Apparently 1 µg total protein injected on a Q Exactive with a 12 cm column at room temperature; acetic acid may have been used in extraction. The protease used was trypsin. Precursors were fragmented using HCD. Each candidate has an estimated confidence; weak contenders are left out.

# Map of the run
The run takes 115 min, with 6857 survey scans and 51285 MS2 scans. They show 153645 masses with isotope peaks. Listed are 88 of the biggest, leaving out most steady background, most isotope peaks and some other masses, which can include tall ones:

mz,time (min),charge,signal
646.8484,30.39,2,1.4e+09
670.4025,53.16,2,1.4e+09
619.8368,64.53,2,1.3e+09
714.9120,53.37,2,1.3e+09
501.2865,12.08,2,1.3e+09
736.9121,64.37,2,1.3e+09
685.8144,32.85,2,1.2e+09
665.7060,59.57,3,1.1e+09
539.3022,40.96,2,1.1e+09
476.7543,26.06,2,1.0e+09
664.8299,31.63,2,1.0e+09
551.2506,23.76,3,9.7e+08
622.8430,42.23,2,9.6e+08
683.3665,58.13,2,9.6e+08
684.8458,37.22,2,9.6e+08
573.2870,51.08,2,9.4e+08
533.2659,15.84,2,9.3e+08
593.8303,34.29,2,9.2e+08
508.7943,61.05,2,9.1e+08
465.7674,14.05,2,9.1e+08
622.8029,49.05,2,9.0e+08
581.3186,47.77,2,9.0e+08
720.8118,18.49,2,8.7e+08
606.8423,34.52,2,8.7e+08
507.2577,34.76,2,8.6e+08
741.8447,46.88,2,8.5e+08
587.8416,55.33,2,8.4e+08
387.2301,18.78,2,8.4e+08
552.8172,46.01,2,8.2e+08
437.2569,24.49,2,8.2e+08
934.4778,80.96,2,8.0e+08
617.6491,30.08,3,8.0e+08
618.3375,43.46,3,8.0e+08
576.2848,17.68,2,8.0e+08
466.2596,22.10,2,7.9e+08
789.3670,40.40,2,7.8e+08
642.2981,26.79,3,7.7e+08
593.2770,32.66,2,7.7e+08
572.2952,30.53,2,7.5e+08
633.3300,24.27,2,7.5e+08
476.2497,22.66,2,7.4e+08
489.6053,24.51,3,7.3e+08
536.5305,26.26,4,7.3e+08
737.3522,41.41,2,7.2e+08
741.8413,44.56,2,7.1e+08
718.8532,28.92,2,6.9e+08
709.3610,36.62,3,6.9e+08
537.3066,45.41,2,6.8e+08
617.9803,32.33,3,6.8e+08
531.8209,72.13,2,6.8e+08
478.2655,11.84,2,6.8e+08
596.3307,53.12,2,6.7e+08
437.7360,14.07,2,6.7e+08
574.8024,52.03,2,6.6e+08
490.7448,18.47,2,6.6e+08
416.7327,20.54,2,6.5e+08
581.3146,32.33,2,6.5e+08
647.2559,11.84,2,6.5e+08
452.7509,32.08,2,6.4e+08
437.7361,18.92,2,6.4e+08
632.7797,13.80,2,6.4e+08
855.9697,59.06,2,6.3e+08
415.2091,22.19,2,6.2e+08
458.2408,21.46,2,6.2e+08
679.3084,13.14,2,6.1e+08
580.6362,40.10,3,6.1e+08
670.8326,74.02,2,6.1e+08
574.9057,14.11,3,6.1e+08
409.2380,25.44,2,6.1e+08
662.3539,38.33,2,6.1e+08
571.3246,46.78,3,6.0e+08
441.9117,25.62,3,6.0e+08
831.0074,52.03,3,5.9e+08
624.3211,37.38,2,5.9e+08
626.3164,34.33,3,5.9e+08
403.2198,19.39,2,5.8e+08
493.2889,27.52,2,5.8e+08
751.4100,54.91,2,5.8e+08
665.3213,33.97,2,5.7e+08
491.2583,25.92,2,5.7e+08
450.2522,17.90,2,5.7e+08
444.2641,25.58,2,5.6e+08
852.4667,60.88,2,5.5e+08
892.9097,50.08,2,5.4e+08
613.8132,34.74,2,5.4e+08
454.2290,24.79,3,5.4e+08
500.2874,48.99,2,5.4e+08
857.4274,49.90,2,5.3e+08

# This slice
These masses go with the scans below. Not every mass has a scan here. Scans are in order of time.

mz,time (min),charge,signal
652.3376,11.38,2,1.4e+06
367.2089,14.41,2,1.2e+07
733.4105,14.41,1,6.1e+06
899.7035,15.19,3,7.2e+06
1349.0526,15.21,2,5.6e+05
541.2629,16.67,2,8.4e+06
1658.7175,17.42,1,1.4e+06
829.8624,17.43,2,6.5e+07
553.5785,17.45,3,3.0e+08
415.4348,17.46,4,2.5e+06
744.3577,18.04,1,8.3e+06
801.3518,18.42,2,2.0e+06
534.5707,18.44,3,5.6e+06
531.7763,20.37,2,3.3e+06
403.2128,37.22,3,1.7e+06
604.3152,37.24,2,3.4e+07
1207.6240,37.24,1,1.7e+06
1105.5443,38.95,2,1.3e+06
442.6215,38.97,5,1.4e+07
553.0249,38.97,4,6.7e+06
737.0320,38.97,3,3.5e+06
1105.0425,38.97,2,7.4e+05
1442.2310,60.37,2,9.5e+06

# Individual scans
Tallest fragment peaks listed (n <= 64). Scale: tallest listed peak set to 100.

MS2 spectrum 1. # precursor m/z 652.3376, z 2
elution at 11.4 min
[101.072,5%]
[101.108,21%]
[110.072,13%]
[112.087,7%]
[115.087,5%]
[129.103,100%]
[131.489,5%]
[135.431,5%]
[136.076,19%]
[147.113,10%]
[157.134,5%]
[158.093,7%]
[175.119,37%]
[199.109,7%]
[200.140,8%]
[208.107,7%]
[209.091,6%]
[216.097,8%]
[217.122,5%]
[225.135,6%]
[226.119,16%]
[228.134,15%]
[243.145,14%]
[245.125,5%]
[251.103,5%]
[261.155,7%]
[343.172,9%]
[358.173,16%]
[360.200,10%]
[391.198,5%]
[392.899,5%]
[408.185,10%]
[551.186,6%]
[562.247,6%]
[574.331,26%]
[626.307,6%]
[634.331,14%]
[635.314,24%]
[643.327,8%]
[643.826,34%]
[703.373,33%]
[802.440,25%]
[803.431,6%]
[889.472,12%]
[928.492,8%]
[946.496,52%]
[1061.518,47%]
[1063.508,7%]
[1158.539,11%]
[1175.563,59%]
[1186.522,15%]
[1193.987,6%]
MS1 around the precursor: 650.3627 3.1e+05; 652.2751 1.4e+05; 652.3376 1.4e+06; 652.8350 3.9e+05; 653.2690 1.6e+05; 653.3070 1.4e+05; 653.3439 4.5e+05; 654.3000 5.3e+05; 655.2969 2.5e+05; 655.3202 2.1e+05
Putative peptide: KNDGSVETINAR
Confidence in the match: 99%
Peak assignments:
[101.072,5%] <unknown>
[101.108,21%] <a1>
[110.072,13%] <unknown>
[112.087,7%] <immonium R-NH3>
[115.087,5%] <unknown>
[129.103,100%] <unknown>
[131.489,5%] <unknown>
[135.431,5%] <unknown>
[136.076,19%] <unknown>
[147.113,10%] <unknown>
[157.134,5%] <unknown>
[158.093,7%] <y1-NH3>
[175.119,37%] <y1>
[199.109,7%] <unknown>
[200.140,8%] <int IN-CO>
[208.107,7%] <unknown>
[209.091,6%] <unknown>
[216.097,8%] <unknown>
[217.122,5%] <unknown>
[225.135,6%] <b2-H2O>
[226.119,16%] <b2-NH3>
[228.134,15%] <int IN>
[243.145,14%] <b2>
[245.125,5%] <unknown>
[251.103,5%] <unknown>
[261.155,7%] <unknown>
[343.172,9%] <y3-NH3>
[358.173,16%] <b3>
[360.200,10%] <y3>
[391.198,5%] <unknown>
[392.899,5%] <unknown>
[408.185,10%] <unknown>
[551.186,6%] <unknown>
[562.247,6%] <unknown>
[574.331,26%] <y5>
[626.307,6%] <unknown>
[634.331,14%] <unknown>
[635.314,24%] <unknown>
[643.327,8%] <parent-H2O 2+>
[643.826,34%] <parent-NH3 2+>
[703.373,33%] <y6>
[802.440,25%] <y7>
[803.431,6%] <unknown>
[889.472,12%] <y8>
[928.492,8%] <y9-H2O>
[946.496,52%] <y9>
[1061.518,47%] <y10>
[1063.508,7%] <unknown>
[1158.539,11%] <y11-NH3>
[1175.563,59%] <y11>
[1186.522,15%] <unknown>
[1193.987,6%] <unknown>

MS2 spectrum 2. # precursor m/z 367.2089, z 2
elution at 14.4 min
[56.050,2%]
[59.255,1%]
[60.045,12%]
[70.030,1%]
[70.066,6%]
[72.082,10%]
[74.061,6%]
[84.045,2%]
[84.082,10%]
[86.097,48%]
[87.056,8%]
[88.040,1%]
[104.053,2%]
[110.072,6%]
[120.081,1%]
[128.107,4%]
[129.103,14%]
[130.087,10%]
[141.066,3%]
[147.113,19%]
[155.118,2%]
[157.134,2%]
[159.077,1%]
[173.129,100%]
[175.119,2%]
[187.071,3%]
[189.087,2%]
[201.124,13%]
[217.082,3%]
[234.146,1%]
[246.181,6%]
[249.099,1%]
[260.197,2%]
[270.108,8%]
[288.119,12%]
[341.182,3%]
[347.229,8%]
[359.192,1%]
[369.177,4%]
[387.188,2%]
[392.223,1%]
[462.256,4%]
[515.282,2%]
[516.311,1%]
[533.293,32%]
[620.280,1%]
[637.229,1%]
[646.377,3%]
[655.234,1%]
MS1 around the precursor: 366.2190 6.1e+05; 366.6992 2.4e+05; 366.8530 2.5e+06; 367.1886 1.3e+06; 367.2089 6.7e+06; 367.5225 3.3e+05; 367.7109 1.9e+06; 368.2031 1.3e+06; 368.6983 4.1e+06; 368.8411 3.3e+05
Putative peptide: SLADTVK
Confidence in the match: 99%
Peak assignments:
[56.050,2%] <unknown>
[59.255,1%] <unknown>
[60.045,12%] <a1>
[70.030,1%] <unknown>
[70.066,6%] <unknown>
[72.082,10%] <immonium V>
[74.061,6%] <immonium T>
[84.045,2%] <unknown>
[84.082,10%] <immonium K-NH3>
[86.097,48%] <immonium L/I>
[87.056,8%] <unknown>
[88.040,1%] <immonium D>
[104.053,2%] <unknown>
[110.072,6%] <unknown>
[120.081,1%] <unknown>
[128.107,4%] <unknown>
[129.103,14%] <y1-H2O>
[130.087,10%] <y1-NH3>
[141.066,3%] <unknown>
[147.113,19%] <y1>
[155.118,2%] <unknown>
[157.134,2%] <unknown>
[159.077,1%] <int AD-CO>
[173.129,100%] <a2>
[175.119,2%] <unknown>
[187.071,3%] <int AD>
[189.087,2%] <int DT-CO>
[201.124,13%] <b2>
[217.082,3%] <int DT>
[234.146,1%] <unknown>
[246.181,6%] <y2>
[249.099,1%] <unknown>
[260.197,2%] <unknown>
[270.108,8%] <int ADT-H2O>
[288.119,12%] <int ADT>
[341.182,3%] <unknown>
[347.229,8%] <y3>
[359.192,1%] <a4>
[369.177,4%] <b4-H2O>
[387.188,2%] <b4>
[392.223,1%] <unknown>
[462.256,4%] <y4>
[515.282,2%] <y5-H2O>
[516.311,1%] <unknown>
[533.293,32%] <y5>
[620.280,1%] <unknown>
[637.229,1%] <unknown>
[646.377,3%] <y6>
[655.234,1%] <unknown>

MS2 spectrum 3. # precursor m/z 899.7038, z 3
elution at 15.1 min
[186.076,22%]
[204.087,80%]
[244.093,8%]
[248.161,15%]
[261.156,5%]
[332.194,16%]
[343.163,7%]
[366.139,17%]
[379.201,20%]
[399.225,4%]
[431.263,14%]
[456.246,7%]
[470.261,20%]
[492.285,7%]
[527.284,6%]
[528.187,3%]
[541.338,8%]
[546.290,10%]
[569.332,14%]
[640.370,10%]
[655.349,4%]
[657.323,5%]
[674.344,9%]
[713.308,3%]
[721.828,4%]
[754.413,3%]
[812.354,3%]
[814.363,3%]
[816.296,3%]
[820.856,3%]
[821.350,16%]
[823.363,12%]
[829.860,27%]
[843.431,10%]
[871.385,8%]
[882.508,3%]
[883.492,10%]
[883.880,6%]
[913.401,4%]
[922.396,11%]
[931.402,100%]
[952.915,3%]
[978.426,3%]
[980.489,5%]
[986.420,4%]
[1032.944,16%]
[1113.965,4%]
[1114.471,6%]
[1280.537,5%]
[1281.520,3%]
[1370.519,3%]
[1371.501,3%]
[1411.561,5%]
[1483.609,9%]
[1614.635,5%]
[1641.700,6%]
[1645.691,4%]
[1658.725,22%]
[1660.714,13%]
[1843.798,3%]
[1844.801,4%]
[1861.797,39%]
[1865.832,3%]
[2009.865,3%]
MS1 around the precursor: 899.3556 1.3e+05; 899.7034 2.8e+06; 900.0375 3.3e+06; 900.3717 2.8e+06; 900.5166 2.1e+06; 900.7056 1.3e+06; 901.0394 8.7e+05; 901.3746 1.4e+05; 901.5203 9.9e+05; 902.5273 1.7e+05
Putative peptide: TDSTC[+57.0215]NHSTYIMTK with an N-glycan of about 1038 Da, composition not settled
Confidence in the match: 90%
Peak assignments:
[186.076,22%] <HexNAc-H2O oxonium>
[204.087,80%] <HexNAc oxonium>
[244.093,8%] <unknown>
[248.161,15%] <y2>
[261.156,5%] <unknown>
[332.194,16%] <unknown>
[343.163,7%] <unknown>
[366.139,17%] <HexHexNAc oxonium>
[379.201,20%] <y3>
[399.225,4%] <unknown>
[431.263,14%] <unknown>
[456.246,7%] <unknown>
[470.261,20%] <unknown>
[492.285,7%] <y4>
[527.284,6%] <unknown>
[528.187,3%] <unknown>
[541.338,8%] <unknown>
[546.290,10%] <unknown>
[569.332,14%] <unknown>
[640.370,10%] <unknown>
[655.349,4%] <y5>
[657.323,5%] <unknown>
[674.344,9%] <unknown>
[713.308,3%] <y12-NH3 2+>
[721.828,4%] <y12 2+>
[754.413,3%] <unknown>
[812.354,3%] <unknown>
[814.363,3%] <unknown>
[816.296,3%] <b7>
[820.856,3%] <unknown>
[821.350,16%] <unknown>
[823.363,12%] <unknown>
[829.860,27%] <Y0 2+>
[843.431,10%] <y7>
[871.385,8%] <unknown>
[882.508,3%] <unknown>
[883.492,10%] <unknown>
[883.880,6%] <unknown>
[913.401,4%] <unknown>
[922.396,11%] <unknown>
[931.402,100%] <Y1 2+>
[952.915,3%] <unknown>
[978.426,3%] <unknown>
[980.489,5%] <y8>
[986.420,4%] <unknown>
[1032.944,16%] <Y2 2+>
[1113.965,4%] <Y3 2+>
[1114.471,6%] <Y3 2+ 13C>
[1280.537,5%] <unknown>
[1281.520,3%] <unknown>
[1370.519,3%] <unknown>
[1371.501,3%] <unknown>
[1411.561,5%] <b12>
[1483.609,9%] <unknown>
[1614.635,5%] <unknown>
[1641.700,6%] <unknown>
[1645.691,4%] <unknown>
[1658.725,22%] <Y0>
[1660.714,13%] <unknown>
[1843.798,3%] <unknown>
[1844.801,4%] <unknown>
[1861.797,39%] <Y1>
[1865.832,3%] <unknown>
[2009.865,3%] <unknown>

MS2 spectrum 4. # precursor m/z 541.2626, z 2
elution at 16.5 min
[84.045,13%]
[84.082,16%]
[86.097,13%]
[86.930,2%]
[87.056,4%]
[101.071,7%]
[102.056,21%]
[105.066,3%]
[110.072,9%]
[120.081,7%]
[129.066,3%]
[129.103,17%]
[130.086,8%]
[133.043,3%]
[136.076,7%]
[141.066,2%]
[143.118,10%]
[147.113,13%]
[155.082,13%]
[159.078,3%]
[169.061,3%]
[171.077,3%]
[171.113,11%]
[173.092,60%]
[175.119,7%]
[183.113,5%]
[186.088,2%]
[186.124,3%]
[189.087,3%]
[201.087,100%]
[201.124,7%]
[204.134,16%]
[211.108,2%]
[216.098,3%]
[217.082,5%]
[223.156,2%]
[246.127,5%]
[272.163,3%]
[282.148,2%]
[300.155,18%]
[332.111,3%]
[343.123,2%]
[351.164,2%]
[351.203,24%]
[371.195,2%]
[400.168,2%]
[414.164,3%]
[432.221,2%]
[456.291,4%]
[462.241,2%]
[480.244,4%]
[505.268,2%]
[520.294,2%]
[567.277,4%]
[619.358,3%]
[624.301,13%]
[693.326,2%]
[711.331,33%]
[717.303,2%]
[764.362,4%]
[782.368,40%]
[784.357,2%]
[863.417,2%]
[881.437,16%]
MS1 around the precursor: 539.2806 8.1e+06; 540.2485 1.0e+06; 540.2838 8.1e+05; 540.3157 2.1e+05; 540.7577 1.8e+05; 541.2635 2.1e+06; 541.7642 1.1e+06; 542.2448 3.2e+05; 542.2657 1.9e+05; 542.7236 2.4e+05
Putative peptide: AEVASGSEFGK
Confidence in the match: 99%
Peak assignments:
[84.045,13%] <immonium E-H2O>
[84.082,16%] <immonium K-NH3>
[86.097,13%] <unknown>
[86.930,2%] <unknown>
[87.056,4%] <unknown>
[101.071,7%] <unknown>
[102.056,21%] <immonium E>
[105.066,3%] <unknown>
[110.072,9%] <unknown>
[120.081,7%] <immonium F>
[129.066,3%] <unknown>
[129.103,17%] <y1-H2O>
[130.086,8%] <y1-NH3>
[133.043,3%] <unknown>
[136.076,7%] <unknown>
[141.066,2%] <int AS-H2O>
[143.118,10%] <int VA-CO>
[147.113,13%] <y1>
[155.082,13%] <unknown>
[159.078,3%] <int AS>
[169.061,3%] <unknown>
[171.077,3%] <unknown>
[171.113,11%] <int VA>
[173.092,60%] <a2>
[175.119,7%] <unknown>
[183.113,5%] <unknown>
[186.088,2%] <unknown>
[186.124,3%] <y2-H2O>
[189.087,3%] <int SE-CO>
[201.087,100%] <b2>
[201.124,7%] <unknown>
[204.134,16%] <y2>
[211.108,2%] <unknown>
[216.098,3%] <int ASG>
[217.082,5%] <int SE>
[223.156,2%] <unknown>
[246.127,5%] <unknown>
[272.163,3%] <a3>
[282.148,2%] <b3-H2O>
[300.155,18%] <b3>
[332.111,3%] <unknown>
[343.123,2%] <unknown>
[351.164,2%] <unknown>
[351.203,24%] <y3>
[371.195,2%] <b4>
[400.168,2%] <unknown>
[414.164,3%] <unknown>
[432.221,2%] <y9-H2O 2+>
[456.291,4%] <unknown>
[462.241,2%] <unknown>
[480.244,4%] <y4>
[505.268,2%] <unknown>
[520.294,2%] <unknown>
[567.277,4%] <y5>
[619.358,3%] <unknown>
[624.301,13%] <y6>
[693.326,2%] <y7-H2O>
[711.331,33%] <y7>
[717.303,2%] <unknown>
[764.362,4%] <y8-H2O>
[782.368,40%] <y8>
[784.357,2%] <unknown>
[863.417,2%] <unknown>
[881.437,16%] <y9>

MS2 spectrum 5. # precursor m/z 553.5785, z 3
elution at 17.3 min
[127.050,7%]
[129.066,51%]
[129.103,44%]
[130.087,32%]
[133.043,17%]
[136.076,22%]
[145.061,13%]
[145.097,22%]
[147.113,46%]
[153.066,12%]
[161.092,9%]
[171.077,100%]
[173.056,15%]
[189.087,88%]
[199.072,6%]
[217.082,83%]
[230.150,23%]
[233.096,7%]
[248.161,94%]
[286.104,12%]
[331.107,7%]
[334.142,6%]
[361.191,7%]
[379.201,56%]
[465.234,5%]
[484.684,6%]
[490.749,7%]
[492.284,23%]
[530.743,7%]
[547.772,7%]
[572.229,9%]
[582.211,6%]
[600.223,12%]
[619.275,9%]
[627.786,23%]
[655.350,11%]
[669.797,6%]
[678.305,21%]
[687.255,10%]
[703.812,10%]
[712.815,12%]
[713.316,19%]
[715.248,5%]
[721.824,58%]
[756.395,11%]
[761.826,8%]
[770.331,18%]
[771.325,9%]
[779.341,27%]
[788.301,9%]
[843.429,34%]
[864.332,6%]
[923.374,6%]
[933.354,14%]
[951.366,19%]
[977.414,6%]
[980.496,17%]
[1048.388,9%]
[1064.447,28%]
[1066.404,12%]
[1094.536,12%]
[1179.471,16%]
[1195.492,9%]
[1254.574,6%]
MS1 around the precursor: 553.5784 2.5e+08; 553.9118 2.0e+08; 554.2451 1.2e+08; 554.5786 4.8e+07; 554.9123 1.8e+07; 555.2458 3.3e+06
Putative peptide: TDSTC[+57.0215]NHSTYIMTK
Confidence in the match: 99%
Peak assignments:
[127.050,7%] <unknown>
[129.066,51%] <unknown>
[129.103,44%] <y1-H2O>
[130.087,32%] <y1-NH3>
[133.043,17%] <immonium C(cam)>
[136.076,22%] <immonium Y>
[145.061,13%] <unknown>
[145.097,22%] <unknown>
[147.113,46%] <y1>
[153.066,12%] <unknown>
[161.092,9%] <unknown>
[171.077,100%] <unknown>
[173.056,15%] <unknown>
[189.087,88%] <a2>
[199.072,6%] <b2-H2O>
[217.082,83%] <b2>
[230.150,23%] <y2-H2O>
[233.096,7%] <int MT>
[248.161,94%] <y2>
[286.104,12%] <b3-H2O>
[331.107,7%] <unknown>
[334.142,6%] <unknown>
[361.191,7%] <y3-H2O>
[379.201,56%] <y3>
[465.234,5%] <int STYI>
[484.684,6%] <unknown>
[490.749,7%] <y8 2+>
[492.284,23%] <y4>
[530.743,7%] <unknown>
[547.772,7%] <y9 2+>
[572.229,9%] <unknown>
[582.211,6%] <unknown>
[600.223,12%] <unknown>
[619.275,9%] <y10-NH3 2+>
[627.786,23%] <y10 2+>
[655.350,11%] <y5>
[669.797,6%] <y11-NH3 2+>
[678.305,21%] <y11 2+>
[687.255,10%] <unknown>
[703.812,10%] <unknown>
[712.815,12%] <y12-H2O 2+>
[713.316,19%] <y12-NH3 2+>
[715.248,5%] <unknown>
[721.824,58%] <y12 2+>
[756.395,11%] <y6>
[761.826,8%] <unknown>
[770.331,18%] <y13-H2O 2+>
[771.325,9%] <unknown>
[779.341,27%] <y13 2+>
[788.301,9%] <unknown>
[843.429,34%] <y7>
[864.332,6%] <unknown>
[923.374,6%] <unknown>
[933.354,14%] <unknown>
[951.366,19%] <unknown>
[977.414,6%] <unknown>
[980.496,17%] <y8>
[1048.388,9%] <unknown>
[1064.447,28%] <unknown>
[1066.404,12%] <unknown>
[1094.536,12%] <y9>
[1179.471,16%] <unknown>
[1195.492,9%] <unknown>
[1254.574,6%] <y10>

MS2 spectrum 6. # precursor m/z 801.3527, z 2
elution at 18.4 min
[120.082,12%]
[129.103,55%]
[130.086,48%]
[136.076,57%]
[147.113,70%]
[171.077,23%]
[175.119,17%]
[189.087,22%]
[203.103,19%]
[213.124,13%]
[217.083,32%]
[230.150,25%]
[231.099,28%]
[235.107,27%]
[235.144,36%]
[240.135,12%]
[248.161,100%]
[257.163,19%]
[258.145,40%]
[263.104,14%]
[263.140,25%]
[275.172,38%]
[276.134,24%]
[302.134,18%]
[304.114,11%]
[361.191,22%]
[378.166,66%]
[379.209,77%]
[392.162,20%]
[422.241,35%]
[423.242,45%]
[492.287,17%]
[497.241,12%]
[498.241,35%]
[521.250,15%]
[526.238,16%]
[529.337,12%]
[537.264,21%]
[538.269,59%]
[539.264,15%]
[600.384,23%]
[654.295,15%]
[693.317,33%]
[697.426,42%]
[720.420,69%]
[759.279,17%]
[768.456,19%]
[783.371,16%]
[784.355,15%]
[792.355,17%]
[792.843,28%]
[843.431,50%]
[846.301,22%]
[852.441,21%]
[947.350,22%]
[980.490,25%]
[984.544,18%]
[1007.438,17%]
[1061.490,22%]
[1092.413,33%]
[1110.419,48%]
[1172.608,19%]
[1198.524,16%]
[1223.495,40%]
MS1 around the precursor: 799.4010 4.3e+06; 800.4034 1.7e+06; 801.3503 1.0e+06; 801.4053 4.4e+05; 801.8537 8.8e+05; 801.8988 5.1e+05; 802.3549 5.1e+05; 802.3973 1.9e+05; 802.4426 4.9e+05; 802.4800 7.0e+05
Relative to scan 5, this peptide measures about 57.02 Da lighter. Recurring here: that scan's b2, y1, y2, y4, y7 and y8. Moved by the same mass, divided by the ion's charge: scan 5's y12 2+ to 693.317.
Putative peptide: TDSTCNHSTYIMTK
Confidence in the match: 99%
Peak assignments:
[120.082,12%] <unknown>
[129.103,55%] <y1-H2O>
[130.086,48%] <y1-NH3>
[136.076,57%] <immonium Y>
[147.113,70%] <y1>
[171.077,23%] <unknown>
[175.119,17%] <unknown>
[189.087,22%] <a2>
[203.103,19%] <unknown>
[213.124,13%] <unknown>
[217.083,32%] <b2>
[230.150,25%] <y2-H2O>
[231.099,28%] <unknown>
[235.107,27%] <unknown>
[235.144,36%] <unknown>
[240.135,12%] <unknown>
[248.161,100%] <y2>
[257.163,19%] <unknown>
[258.145,40%] <unknown>
[263.104,14%] <unknown>
[263.140,25%] <unknown>
[275.172,38%] <unknown>
[276.134,24%] <unknown>
[302.134,18%] <unknown>
[304.114,11%] <b3>
[361.191,22%] <y3-H2O>
[378.166,66%] <unknown>
[379.209,77%] <unknown>
[392.162,20%] <unknown>
[422.241,35%] <unknown>
[423.242,45%] <unknown>
[492.287,17%] <y4>
[497.241,12%] <unknown>
[498.241,35%] <unknown>
[521.250,15%] <unknown>
[526.238,16%] <unknown>
[529.337,12%] <unknown>
[537.264,21%] <unknown>
[538.269,59%] <unknown>
[539.264,15%] <unknown>
[600.384,23%] <unknown>
[654.295,15%] <unknown>
[693.317,33%] <y12 2+>
[697.426,42%] <unknown>
[720.420,69%] <unknown>
[759.279,17%] <b7>
[768.456,19%] <unknown>
[783.371,16%] <unknown>
[784.355,15%] <unknown>
[792.355,17%] <parent-H2O 2+>
[792.843,28%] <parent-NH3 2+>
[843.431,50%] <y7>
[846.301,22%] <b8>
[852.441,21%] <unknown>
[947.350,22%] <b9>
[980.490,25%] <y8>
[984.544,18%] <unknown>
[1007.438,17%] <unknown>
[1061.490,22%] <unknown>
[1092.413,33%] <b10-H2O>
[1110.419,48%] <b10>
[1172.608,19%] <unknown>
[1198.524,16%] <unknown>
[1223.495,40%] <b11>

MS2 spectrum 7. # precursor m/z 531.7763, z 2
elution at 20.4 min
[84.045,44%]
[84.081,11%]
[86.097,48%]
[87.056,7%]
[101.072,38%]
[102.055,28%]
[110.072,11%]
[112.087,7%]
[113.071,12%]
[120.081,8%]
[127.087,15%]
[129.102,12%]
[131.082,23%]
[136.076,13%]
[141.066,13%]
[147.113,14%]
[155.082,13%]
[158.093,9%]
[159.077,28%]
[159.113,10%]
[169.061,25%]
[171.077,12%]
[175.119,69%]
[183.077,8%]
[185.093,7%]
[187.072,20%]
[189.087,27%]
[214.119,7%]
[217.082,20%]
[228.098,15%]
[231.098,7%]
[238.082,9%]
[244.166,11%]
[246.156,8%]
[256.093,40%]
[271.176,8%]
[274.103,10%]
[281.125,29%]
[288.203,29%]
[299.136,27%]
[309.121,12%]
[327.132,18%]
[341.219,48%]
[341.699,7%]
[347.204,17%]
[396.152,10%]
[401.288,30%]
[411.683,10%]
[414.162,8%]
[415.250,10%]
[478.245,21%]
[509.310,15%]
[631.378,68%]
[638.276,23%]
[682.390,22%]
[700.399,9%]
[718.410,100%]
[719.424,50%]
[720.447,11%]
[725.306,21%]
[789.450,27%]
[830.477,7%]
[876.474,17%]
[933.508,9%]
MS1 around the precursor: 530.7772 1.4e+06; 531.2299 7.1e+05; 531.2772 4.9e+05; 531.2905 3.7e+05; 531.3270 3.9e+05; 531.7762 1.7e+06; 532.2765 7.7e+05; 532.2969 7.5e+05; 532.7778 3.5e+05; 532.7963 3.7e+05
Putative peptide: EGSASTEILR
Confidence in the match: 99%
Peak assignments:
[84.045,44%] <immonium E-H2O>
[84.081,11%] <unknown>
[86.097,48%] <immonium L/I>
[87.056,7%] <unknown>
[101.072,38%] <unknown>
[102.055,28%] <a1>
[110.072,11%] <unknown>
[112.087,7%] <immonium R-NH3>
[113.071,12%] <unknown>
[120.081,8%] <unknown>
[127.087,15%] <unknown>
[129.102,12%] <unknown>
[131.082,23%] <unknown>
[136.076,13%] <unknown>
[141.066,13%] <unknown>
[147.113,14%] <unknown>
[155.082,13%] <unknown>
[158.093,9%] <y1-NH3>
[159.077,28%] <a2>
[159.113,10%] <unknown>
[169.061,25%] <b2-H2O>
[171.077,12%] <int ST-H2O>
[175.119,69%] <y1>
[183.077,8%] <unknown>
[185.093,7%] <unknown>
[187.072,20%] <b2>
[189.087,27%] <int ST>
[214.119,7%] <unknown>
[217.082,20%] <unknown>
[228.098,15%] <unknown>
[231.098,7%] <int TE>
[238.082,9%] <unknown>
[244.166,11%] <unknown>
[246.156,8%] <unknown>
[256.093,40%] <b3-H2O>
[271.176,8%] <y2-NH3>
[274.103,10%] <b3>
[281.125,29%] <unknown>
[288.203,29%] <y2>
[299.136,27%] <unknown>
[309.121,12%] <unknown>
[327.132,18%] <b4-H2O>
[341.219,48%] <unknown>
[341.699,7%] <unknown>
[347.204,17%] <unknown>
[396.152,10%] <unknown>
[401.288,30%] <y3>
[411.683,10%] <unknown>
[414.162,8%] <b5-H2O>
[415.250,10%] <unknown>
[478.245,21%] <unknown>
[509.310,15%] <unknown>
[631.378,68%] <y5>
[638.276,23%] <unknown>
[682.390,22%] <unknown>
[700.399,9%] <y6-H2O>
[718.410,100%] <y6>
[719.424,50%] <unknown>
[720.447,11%] <unknown>
[725.306,21%] <unknown>
[789.450,27%] <y7>
[830.477,7%] <unknown>
[876.474,17%] <y8>
[933.508,9%] <y9>

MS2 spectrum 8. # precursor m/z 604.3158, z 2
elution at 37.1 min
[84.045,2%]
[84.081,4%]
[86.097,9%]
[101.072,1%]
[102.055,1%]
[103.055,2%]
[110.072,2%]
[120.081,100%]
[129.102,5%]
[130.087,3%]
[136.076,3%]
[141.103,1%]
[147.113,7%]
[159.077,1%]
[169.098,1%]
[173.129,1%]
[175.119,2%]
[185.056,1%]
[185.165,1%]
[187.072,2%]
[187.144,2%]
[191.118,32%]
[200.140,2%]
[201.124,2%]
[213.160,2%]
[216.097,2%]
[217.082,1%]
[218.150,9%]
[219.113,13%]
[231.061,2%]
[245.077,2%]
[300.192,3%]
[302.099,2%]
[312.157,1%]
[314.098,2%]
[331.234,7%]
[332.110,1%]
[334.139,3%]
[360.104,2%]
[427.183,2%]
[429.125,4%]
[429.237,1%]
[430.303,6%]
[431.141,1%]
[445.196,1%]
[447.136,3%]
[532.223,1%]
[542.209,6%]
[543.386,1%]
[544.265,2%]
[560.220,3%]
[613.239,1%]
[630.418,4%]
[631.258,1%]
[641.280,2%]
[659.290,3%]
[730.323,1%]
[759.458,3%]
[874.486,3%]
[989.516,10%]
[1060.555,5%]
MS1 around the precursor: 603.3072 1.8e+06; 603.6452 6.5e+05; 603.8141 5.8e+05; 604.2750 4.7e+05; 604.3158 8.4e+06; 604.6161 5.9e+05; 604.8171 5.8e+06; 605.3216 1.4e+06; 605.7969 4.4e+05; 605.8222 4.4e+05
Putative peptide: FADDESIVIAK
Confidence in the match: 99%
Peak assignments:
[84.045,2%] <immonium E-H2O>
[84.081,4%] <immonium K-NH3>
[86.097,9%] <immonium L/I>
[101.072,1%] <unknown>
[102.055,1%] <immonium E>
[103.055,2%] <unknown>
[110.072,2%] <unknown>
[120.081,100%] <immonium F>
[129.102,5%] <y1-H2O>
[130.087,3%] <y1-NH3>
[136.076,3%] <unknown>
[141.103,1%] <unknown>
[147.113,7%] <y1>
[159.077,1%] <int AD-CO>
[169.098,1%] <unknown>
[173.129,1%] <unknown>
[175.119,2%] <unknown>
[185.056,1%] <unknown>
[185.165,1%] <int IV-CO>
[187.072,2%] <int AD>
[187.144,2%] <unknown>
[191.118,32%] <a2>
[200.140,2%] <y2-H2O>
[201.124,2%] <y2-NH3>
[213.160,2%] <int IV>
[216.097,2%] <unknown>
[217.082,1%] <int ES>
[218.150,9%] <y2>
[219.113,13%] <b2>
[231.061,2%] <int DD>
[245.077,2%] <int DE>
[300.192,3%] <int SIV>
[302.099,2%] <int ADD>
[312.157,1%] <unknown>
[314.098,2%] <int DES-H2O>
[331.234,7%] <y3>
[332.110,1%] <int DES>
[334.139,3%] <b3>
[360.104,2%] <int DDE>
[427.183,2%] <unknown>
[429.125,4%] <unknown>
[429.237,1%] <y8-NH3 2+>
[430.303,6%] <y4>
[431.141,1%] <int ADDE>
[445.196,1%] <int DESI>
[447.136,3%] <int DDES>
[532.223,1%] <unknown>
[542.209,6%] <unknown>
[543.386,1%] <y5>
[544.265,2%] <unknown>
[560.220,3%] <unknown>
[613.239,1%] <unknown>
[630.418,4%] <y6>
[631.258,1%] <unknown>
[641.280,2%] <unknown>
[659.290,3%] <unknown>
[730.323,1%] <unknown>
[759.458,3%] <y7>
[874.486,3%] <y8>
[989.516,10%] <y9>
[1060.555,5%] <y10>

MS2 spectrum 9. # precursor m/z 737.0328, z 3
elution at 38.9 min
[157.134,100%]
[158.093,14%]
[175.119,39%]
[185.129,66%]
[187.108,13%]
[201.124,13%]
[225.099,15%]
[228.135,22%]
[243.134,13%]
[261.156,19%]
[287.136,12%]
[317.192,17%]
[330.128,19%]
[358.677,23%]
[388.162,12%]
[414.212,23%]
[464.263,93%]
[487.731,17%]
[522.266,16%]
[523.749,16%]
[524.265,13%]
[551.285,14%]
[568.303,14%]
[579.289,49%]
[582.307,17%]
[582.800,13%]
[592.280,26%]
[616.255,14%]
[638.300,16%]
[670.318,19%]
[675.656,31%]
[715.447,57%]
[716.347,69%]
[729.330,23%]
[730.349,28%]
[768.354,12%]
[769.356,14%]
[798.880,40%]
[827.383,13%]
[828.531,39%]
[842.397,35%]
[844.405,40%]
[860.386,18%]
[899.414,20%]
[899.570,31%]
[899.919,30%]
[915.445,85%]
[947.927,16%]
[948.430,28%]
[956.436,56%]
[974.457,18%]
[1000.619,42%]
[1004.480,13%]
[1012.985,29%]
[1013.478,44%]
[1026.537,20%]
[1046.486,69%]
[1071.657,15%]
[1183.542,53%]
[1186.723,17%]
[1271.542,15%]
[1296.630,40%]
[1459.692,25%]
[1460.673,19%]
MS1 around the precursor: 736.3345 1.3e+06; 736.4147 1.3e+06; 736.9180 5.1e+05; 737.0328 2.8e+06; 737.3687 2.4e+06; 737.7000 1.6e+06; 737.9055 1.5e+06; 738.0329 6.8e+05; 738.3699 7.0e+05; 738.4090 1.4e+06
Putative peptide: ALLNNSHYLHMAQHDFAAR
Confidence in the match: 99%
Peak assignments:
[157.134,100%] <a2>
[158.093,14%] <y1-NH3>
[175.119,39%] <y1>
[185.129,66%] <b2>
[187.108,13%] <unknown>
[201.124,13%] <unknown>
[225.099,15%] <int SH>
[228.135,22%] <int LN>
[243.134,13%] <unknown>
[261.156,19%] <unknown>
[287.136,12%] <unknown>
[317.192,17%] <y3>
[330.128,19%] <unknown>
[358.677,23%] <y6 2+>
[388.162,12%] <int SHY>
[414.212,23%] <int HYL>
[464.263,93%] <y4>
[487.731,17%] <unknown>
[522.266,16%] <unknown>
[523.749,16%] <y9 2+>
[524.265,13%] <unknown>
[551.285,14%] <unknown>
[568.303,14%] <unknown>
[579.289,49%] <y5>
[582.307,17%] <b10 2+>
[582.800,13%] <unknown>
[592.280,26%] <y10 2+>
[616.255,14%] <unknown>
[638.300,16%] <unknown>
[670.318,19%] <unknown>
[675.656,31%] <y17 3+>
[715.447,57%] <unknown>
[716.347,69%] <y6>
[729.330,23%] <unknown>
[730.349,28%] <y12 2+>
[768.354,12%] <unknown>
[769.356,14%] <unknown>
[798.880,40%] <y13 2+>
[827.383,13%] <y7-NH3>
[828.531,39%] <unknown>
[842.397,35%] <y14 2+>
[844.405,40%] <y7>
[860.386,18%] <unknown>
[899.414,20%] <y15 2+>
[899.570,31%] <unknown>
[899.919,30%] <y15 2+ 13C>
[915.445,85%] <y8>
[947.927,16%] <y16-NH3 2+>
[948.430,28%] <y16-NH3 2+ 13C>
[956.436,56%] <y16 2+>
[974.457,18%] <unknown>
[1000.619,42%] <unknown>
[1004.480,13%] <unknown>
[1012.985,29%] <y17 2+>
[1013.478,44%] <y17 2+ 13C>
[1026.537,20%] <b9>
[1046.486,69%] <y9>
[1071.657,15%] <unknown>
[1183.542,53%] <y10>
[1186.723,17%] <unknown>
[1271.542,15%] <unknown>
[1296.630,40%] <y11>
[1459.692,25%] <y12>
[1460.673,19%] <unknown>

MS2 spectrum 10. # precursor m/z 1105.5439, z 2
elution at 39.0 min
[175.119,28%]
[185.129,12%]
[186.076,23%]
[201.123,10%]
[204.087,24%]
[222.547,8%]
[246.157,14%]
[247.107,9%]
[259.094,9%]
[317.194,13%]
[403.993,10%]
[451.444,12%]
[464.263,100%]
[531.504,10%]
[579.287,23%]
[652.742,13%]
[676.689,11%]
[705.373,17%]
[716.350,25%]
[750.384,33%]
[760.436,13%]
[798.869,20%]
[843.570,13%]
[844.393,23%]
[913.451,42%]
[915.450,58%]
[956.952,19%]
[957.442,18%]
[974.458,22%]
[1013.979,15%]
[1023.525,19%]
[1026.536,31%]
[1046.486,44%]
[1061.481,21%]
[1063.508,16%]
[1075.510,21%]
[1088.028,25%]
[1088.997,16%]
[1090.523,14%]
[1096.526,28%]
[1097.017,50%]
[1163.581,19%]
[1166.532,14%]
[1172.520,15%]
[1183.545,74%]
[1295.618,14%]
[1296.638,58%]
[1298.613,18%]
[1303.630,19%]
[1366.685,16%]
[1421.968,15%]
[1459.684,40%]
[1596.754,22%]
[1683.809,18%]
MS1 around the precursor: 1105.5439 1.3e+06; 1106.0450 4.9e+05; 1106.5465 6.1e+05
Putative peptide: ALLNNSHYLHMAQHDFAAR with an M+1 precursor
Confidence in the match: 99%
Peak assignments:
[175.119,28%] <y1>
[185.129,12%] <b2>
[186.076,23%] <unknown>
[201.123,10%] <unknown>
[204.087,24%] <unknown>
[222.547,8%] <unknown>
[246.157,14%] <y2>
[247.107,9%] <unknown>
[259.094,9%] <unknown>
[317.194,13%] <y3>
[403.993,10%] <unknown>
[451.444,12%] <unknown>
[464.263,100%] <y4>
[531.504,10%] <unknown>
[579.287,23%] <y5>
[652.742,13%] <unknown>
[676.689,11%] <unknown>
[705.373,17%] <unknown>
[716.350,25%] <y6>
[750.384,33%] <b7>
[760.436,13%] <unknown>
[798.869,20%] <y13 2+>
[843.570,13%] <unknown>
[844.393,23%] <y7>
[913.451,42%] <b8>
[915.450,58%] <y8>
[956.952,19%] <unknown>
[957.442,18%] <unknown>
[974.458,22%] <unknown>
[1013.979,15%] <unknown>
[1023.525,19%] <unknown>
[1026.536,31%] <b9>
[1046.486,44%] <y9>
[1061.481,21%] <unknown>
[1063.508,16%] <unknown>
[1075.510,21%] <unknown>
[1088.028,25%] <unknown>
[1088.997,16%] <unknown>
[1090.523,14%] <unknown>
[1096.526,28%] <parent-NH3 2+>
[1097.017,50%] <unknown>
[1163.581,19%] <b10>
[1166.532,14%] <y10-NH3>
[1172.520,15%] <unknown>
[1183.545,74%] <y10>
[1295.618,14%] <unknown>
[1296.638,58%] <y11>
[1298.613,18%] <unknown>
[1303.630,19%] <unknown>
[1366.685,16%] <unknown>
[1421.968,15%] <unknown>
[1459.684,40%] <y12>
[1596.754,22%] <y13>
[1683.809,18%] <y14>

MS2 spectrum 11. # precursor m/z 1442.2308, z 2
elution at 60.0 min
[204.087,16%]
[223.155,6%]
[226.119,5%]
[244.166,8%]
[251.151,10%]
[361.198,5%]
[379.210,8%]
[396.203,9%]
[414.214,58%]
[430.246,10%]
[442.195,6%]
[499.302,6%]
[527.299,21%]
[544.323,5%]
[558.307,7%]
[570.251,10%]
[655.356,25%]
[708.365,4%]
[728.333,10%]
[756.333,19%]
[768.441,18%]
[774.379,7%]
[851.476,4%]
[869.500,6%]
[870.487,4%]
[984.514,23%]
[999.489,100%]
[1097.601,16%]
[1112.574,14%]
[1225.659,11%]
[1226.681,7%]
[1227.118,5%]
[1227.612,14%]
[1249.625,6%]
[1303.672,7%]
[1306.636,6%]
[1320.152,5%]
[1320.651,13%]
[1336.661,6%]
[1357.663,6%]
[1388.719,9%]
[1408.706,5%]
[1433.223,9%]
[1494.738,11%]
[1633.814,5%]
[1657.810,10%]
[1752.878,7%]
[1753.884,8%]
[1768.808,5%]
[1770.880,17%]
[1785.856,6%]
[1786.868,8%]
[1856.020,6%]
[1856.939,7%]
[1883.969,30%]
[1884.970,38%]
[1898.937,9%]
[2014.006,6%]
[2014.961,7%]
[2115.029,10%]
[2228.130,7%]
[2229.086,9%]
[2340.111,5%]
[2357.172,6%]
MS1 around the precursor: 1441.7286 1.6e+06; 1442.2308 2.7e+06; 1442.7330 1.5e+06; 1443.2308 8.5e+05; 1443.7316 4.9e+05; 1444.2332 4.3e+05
Putative peptide: none found
Several fragments fit a peptide of similar m/z: YIHLQLTDIQYSASHIPQSEQWPK (2+), giving y2 244.166, b3 414.214, y3 430.246, b4 527.299, y4 558.307, b5 655.356, b6 768.441, y6 774.379, b8 984.514, y8 999.489, b9 1097.601, y9 1112.574, b10 1225.659, y10 1249.625, y11 1336.661, b11 1388.719, y13 1494.738, b14 1633.814, b15 1770.880, y15 1785.856, b16 1883.969, y16 1898.937

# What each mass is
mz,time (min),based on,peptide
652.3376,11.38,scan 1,KNDGSVETINAR
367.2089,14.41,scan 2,SLADTVK
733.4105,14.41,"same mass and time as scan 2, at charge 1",SLADTVK
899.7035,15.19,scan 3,TDSTC[+57.0215]NHSTYIMTK plus an N-glycan near 1038 Da; its composition is open
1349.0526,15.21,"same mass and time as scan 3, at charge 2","TDSTC[+57.0215]NHSTYIMTK, glycosylated (about 1038 Da of glycan, composition uncertain)"
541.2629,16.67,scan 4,AEVASGSEFGK
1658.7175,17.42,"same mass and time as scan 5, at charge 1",TDSTC[+57.0215]NHSTYIMTK
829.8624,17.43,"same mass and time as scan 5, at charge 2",TDSTC[+57.0215]NHSTYIMTK
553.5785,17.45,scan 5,TDSTC[+57.0215]NHSTYIMTK
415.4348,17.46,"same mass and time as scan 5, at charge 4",TDSTC[+57.0215]NHSTYIMTK
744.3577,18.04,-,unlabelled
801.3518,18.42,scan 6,TDSTCNHSTYIMTK
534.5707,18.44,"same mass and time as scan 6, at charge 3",TDSTCNHSTYIMTK
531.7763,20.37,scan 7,EGSASTEILR
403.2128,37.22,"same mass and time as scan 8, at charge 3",FADDESIVIAK
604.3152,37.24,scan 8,FADDESIVIAK
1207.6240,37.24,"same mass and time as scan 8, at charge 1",FADDESIVIAK
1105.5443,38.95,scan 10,ALLNNSHYLHMAQHDFAAR with an M+1 precursor
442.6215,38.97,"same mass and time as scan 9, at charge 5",ALLNNSHYLHMAQHDFAAR
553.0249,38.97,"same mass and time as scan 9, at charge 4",ALLNNSHYLHMAQHDFAAR
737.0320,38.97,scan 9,ALLNNSHYLHMAQHDFAAR
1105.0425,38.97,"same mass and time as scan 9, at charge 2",ALLNNSHYLHMAQHDFAAR
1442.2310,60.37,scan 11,unlabelled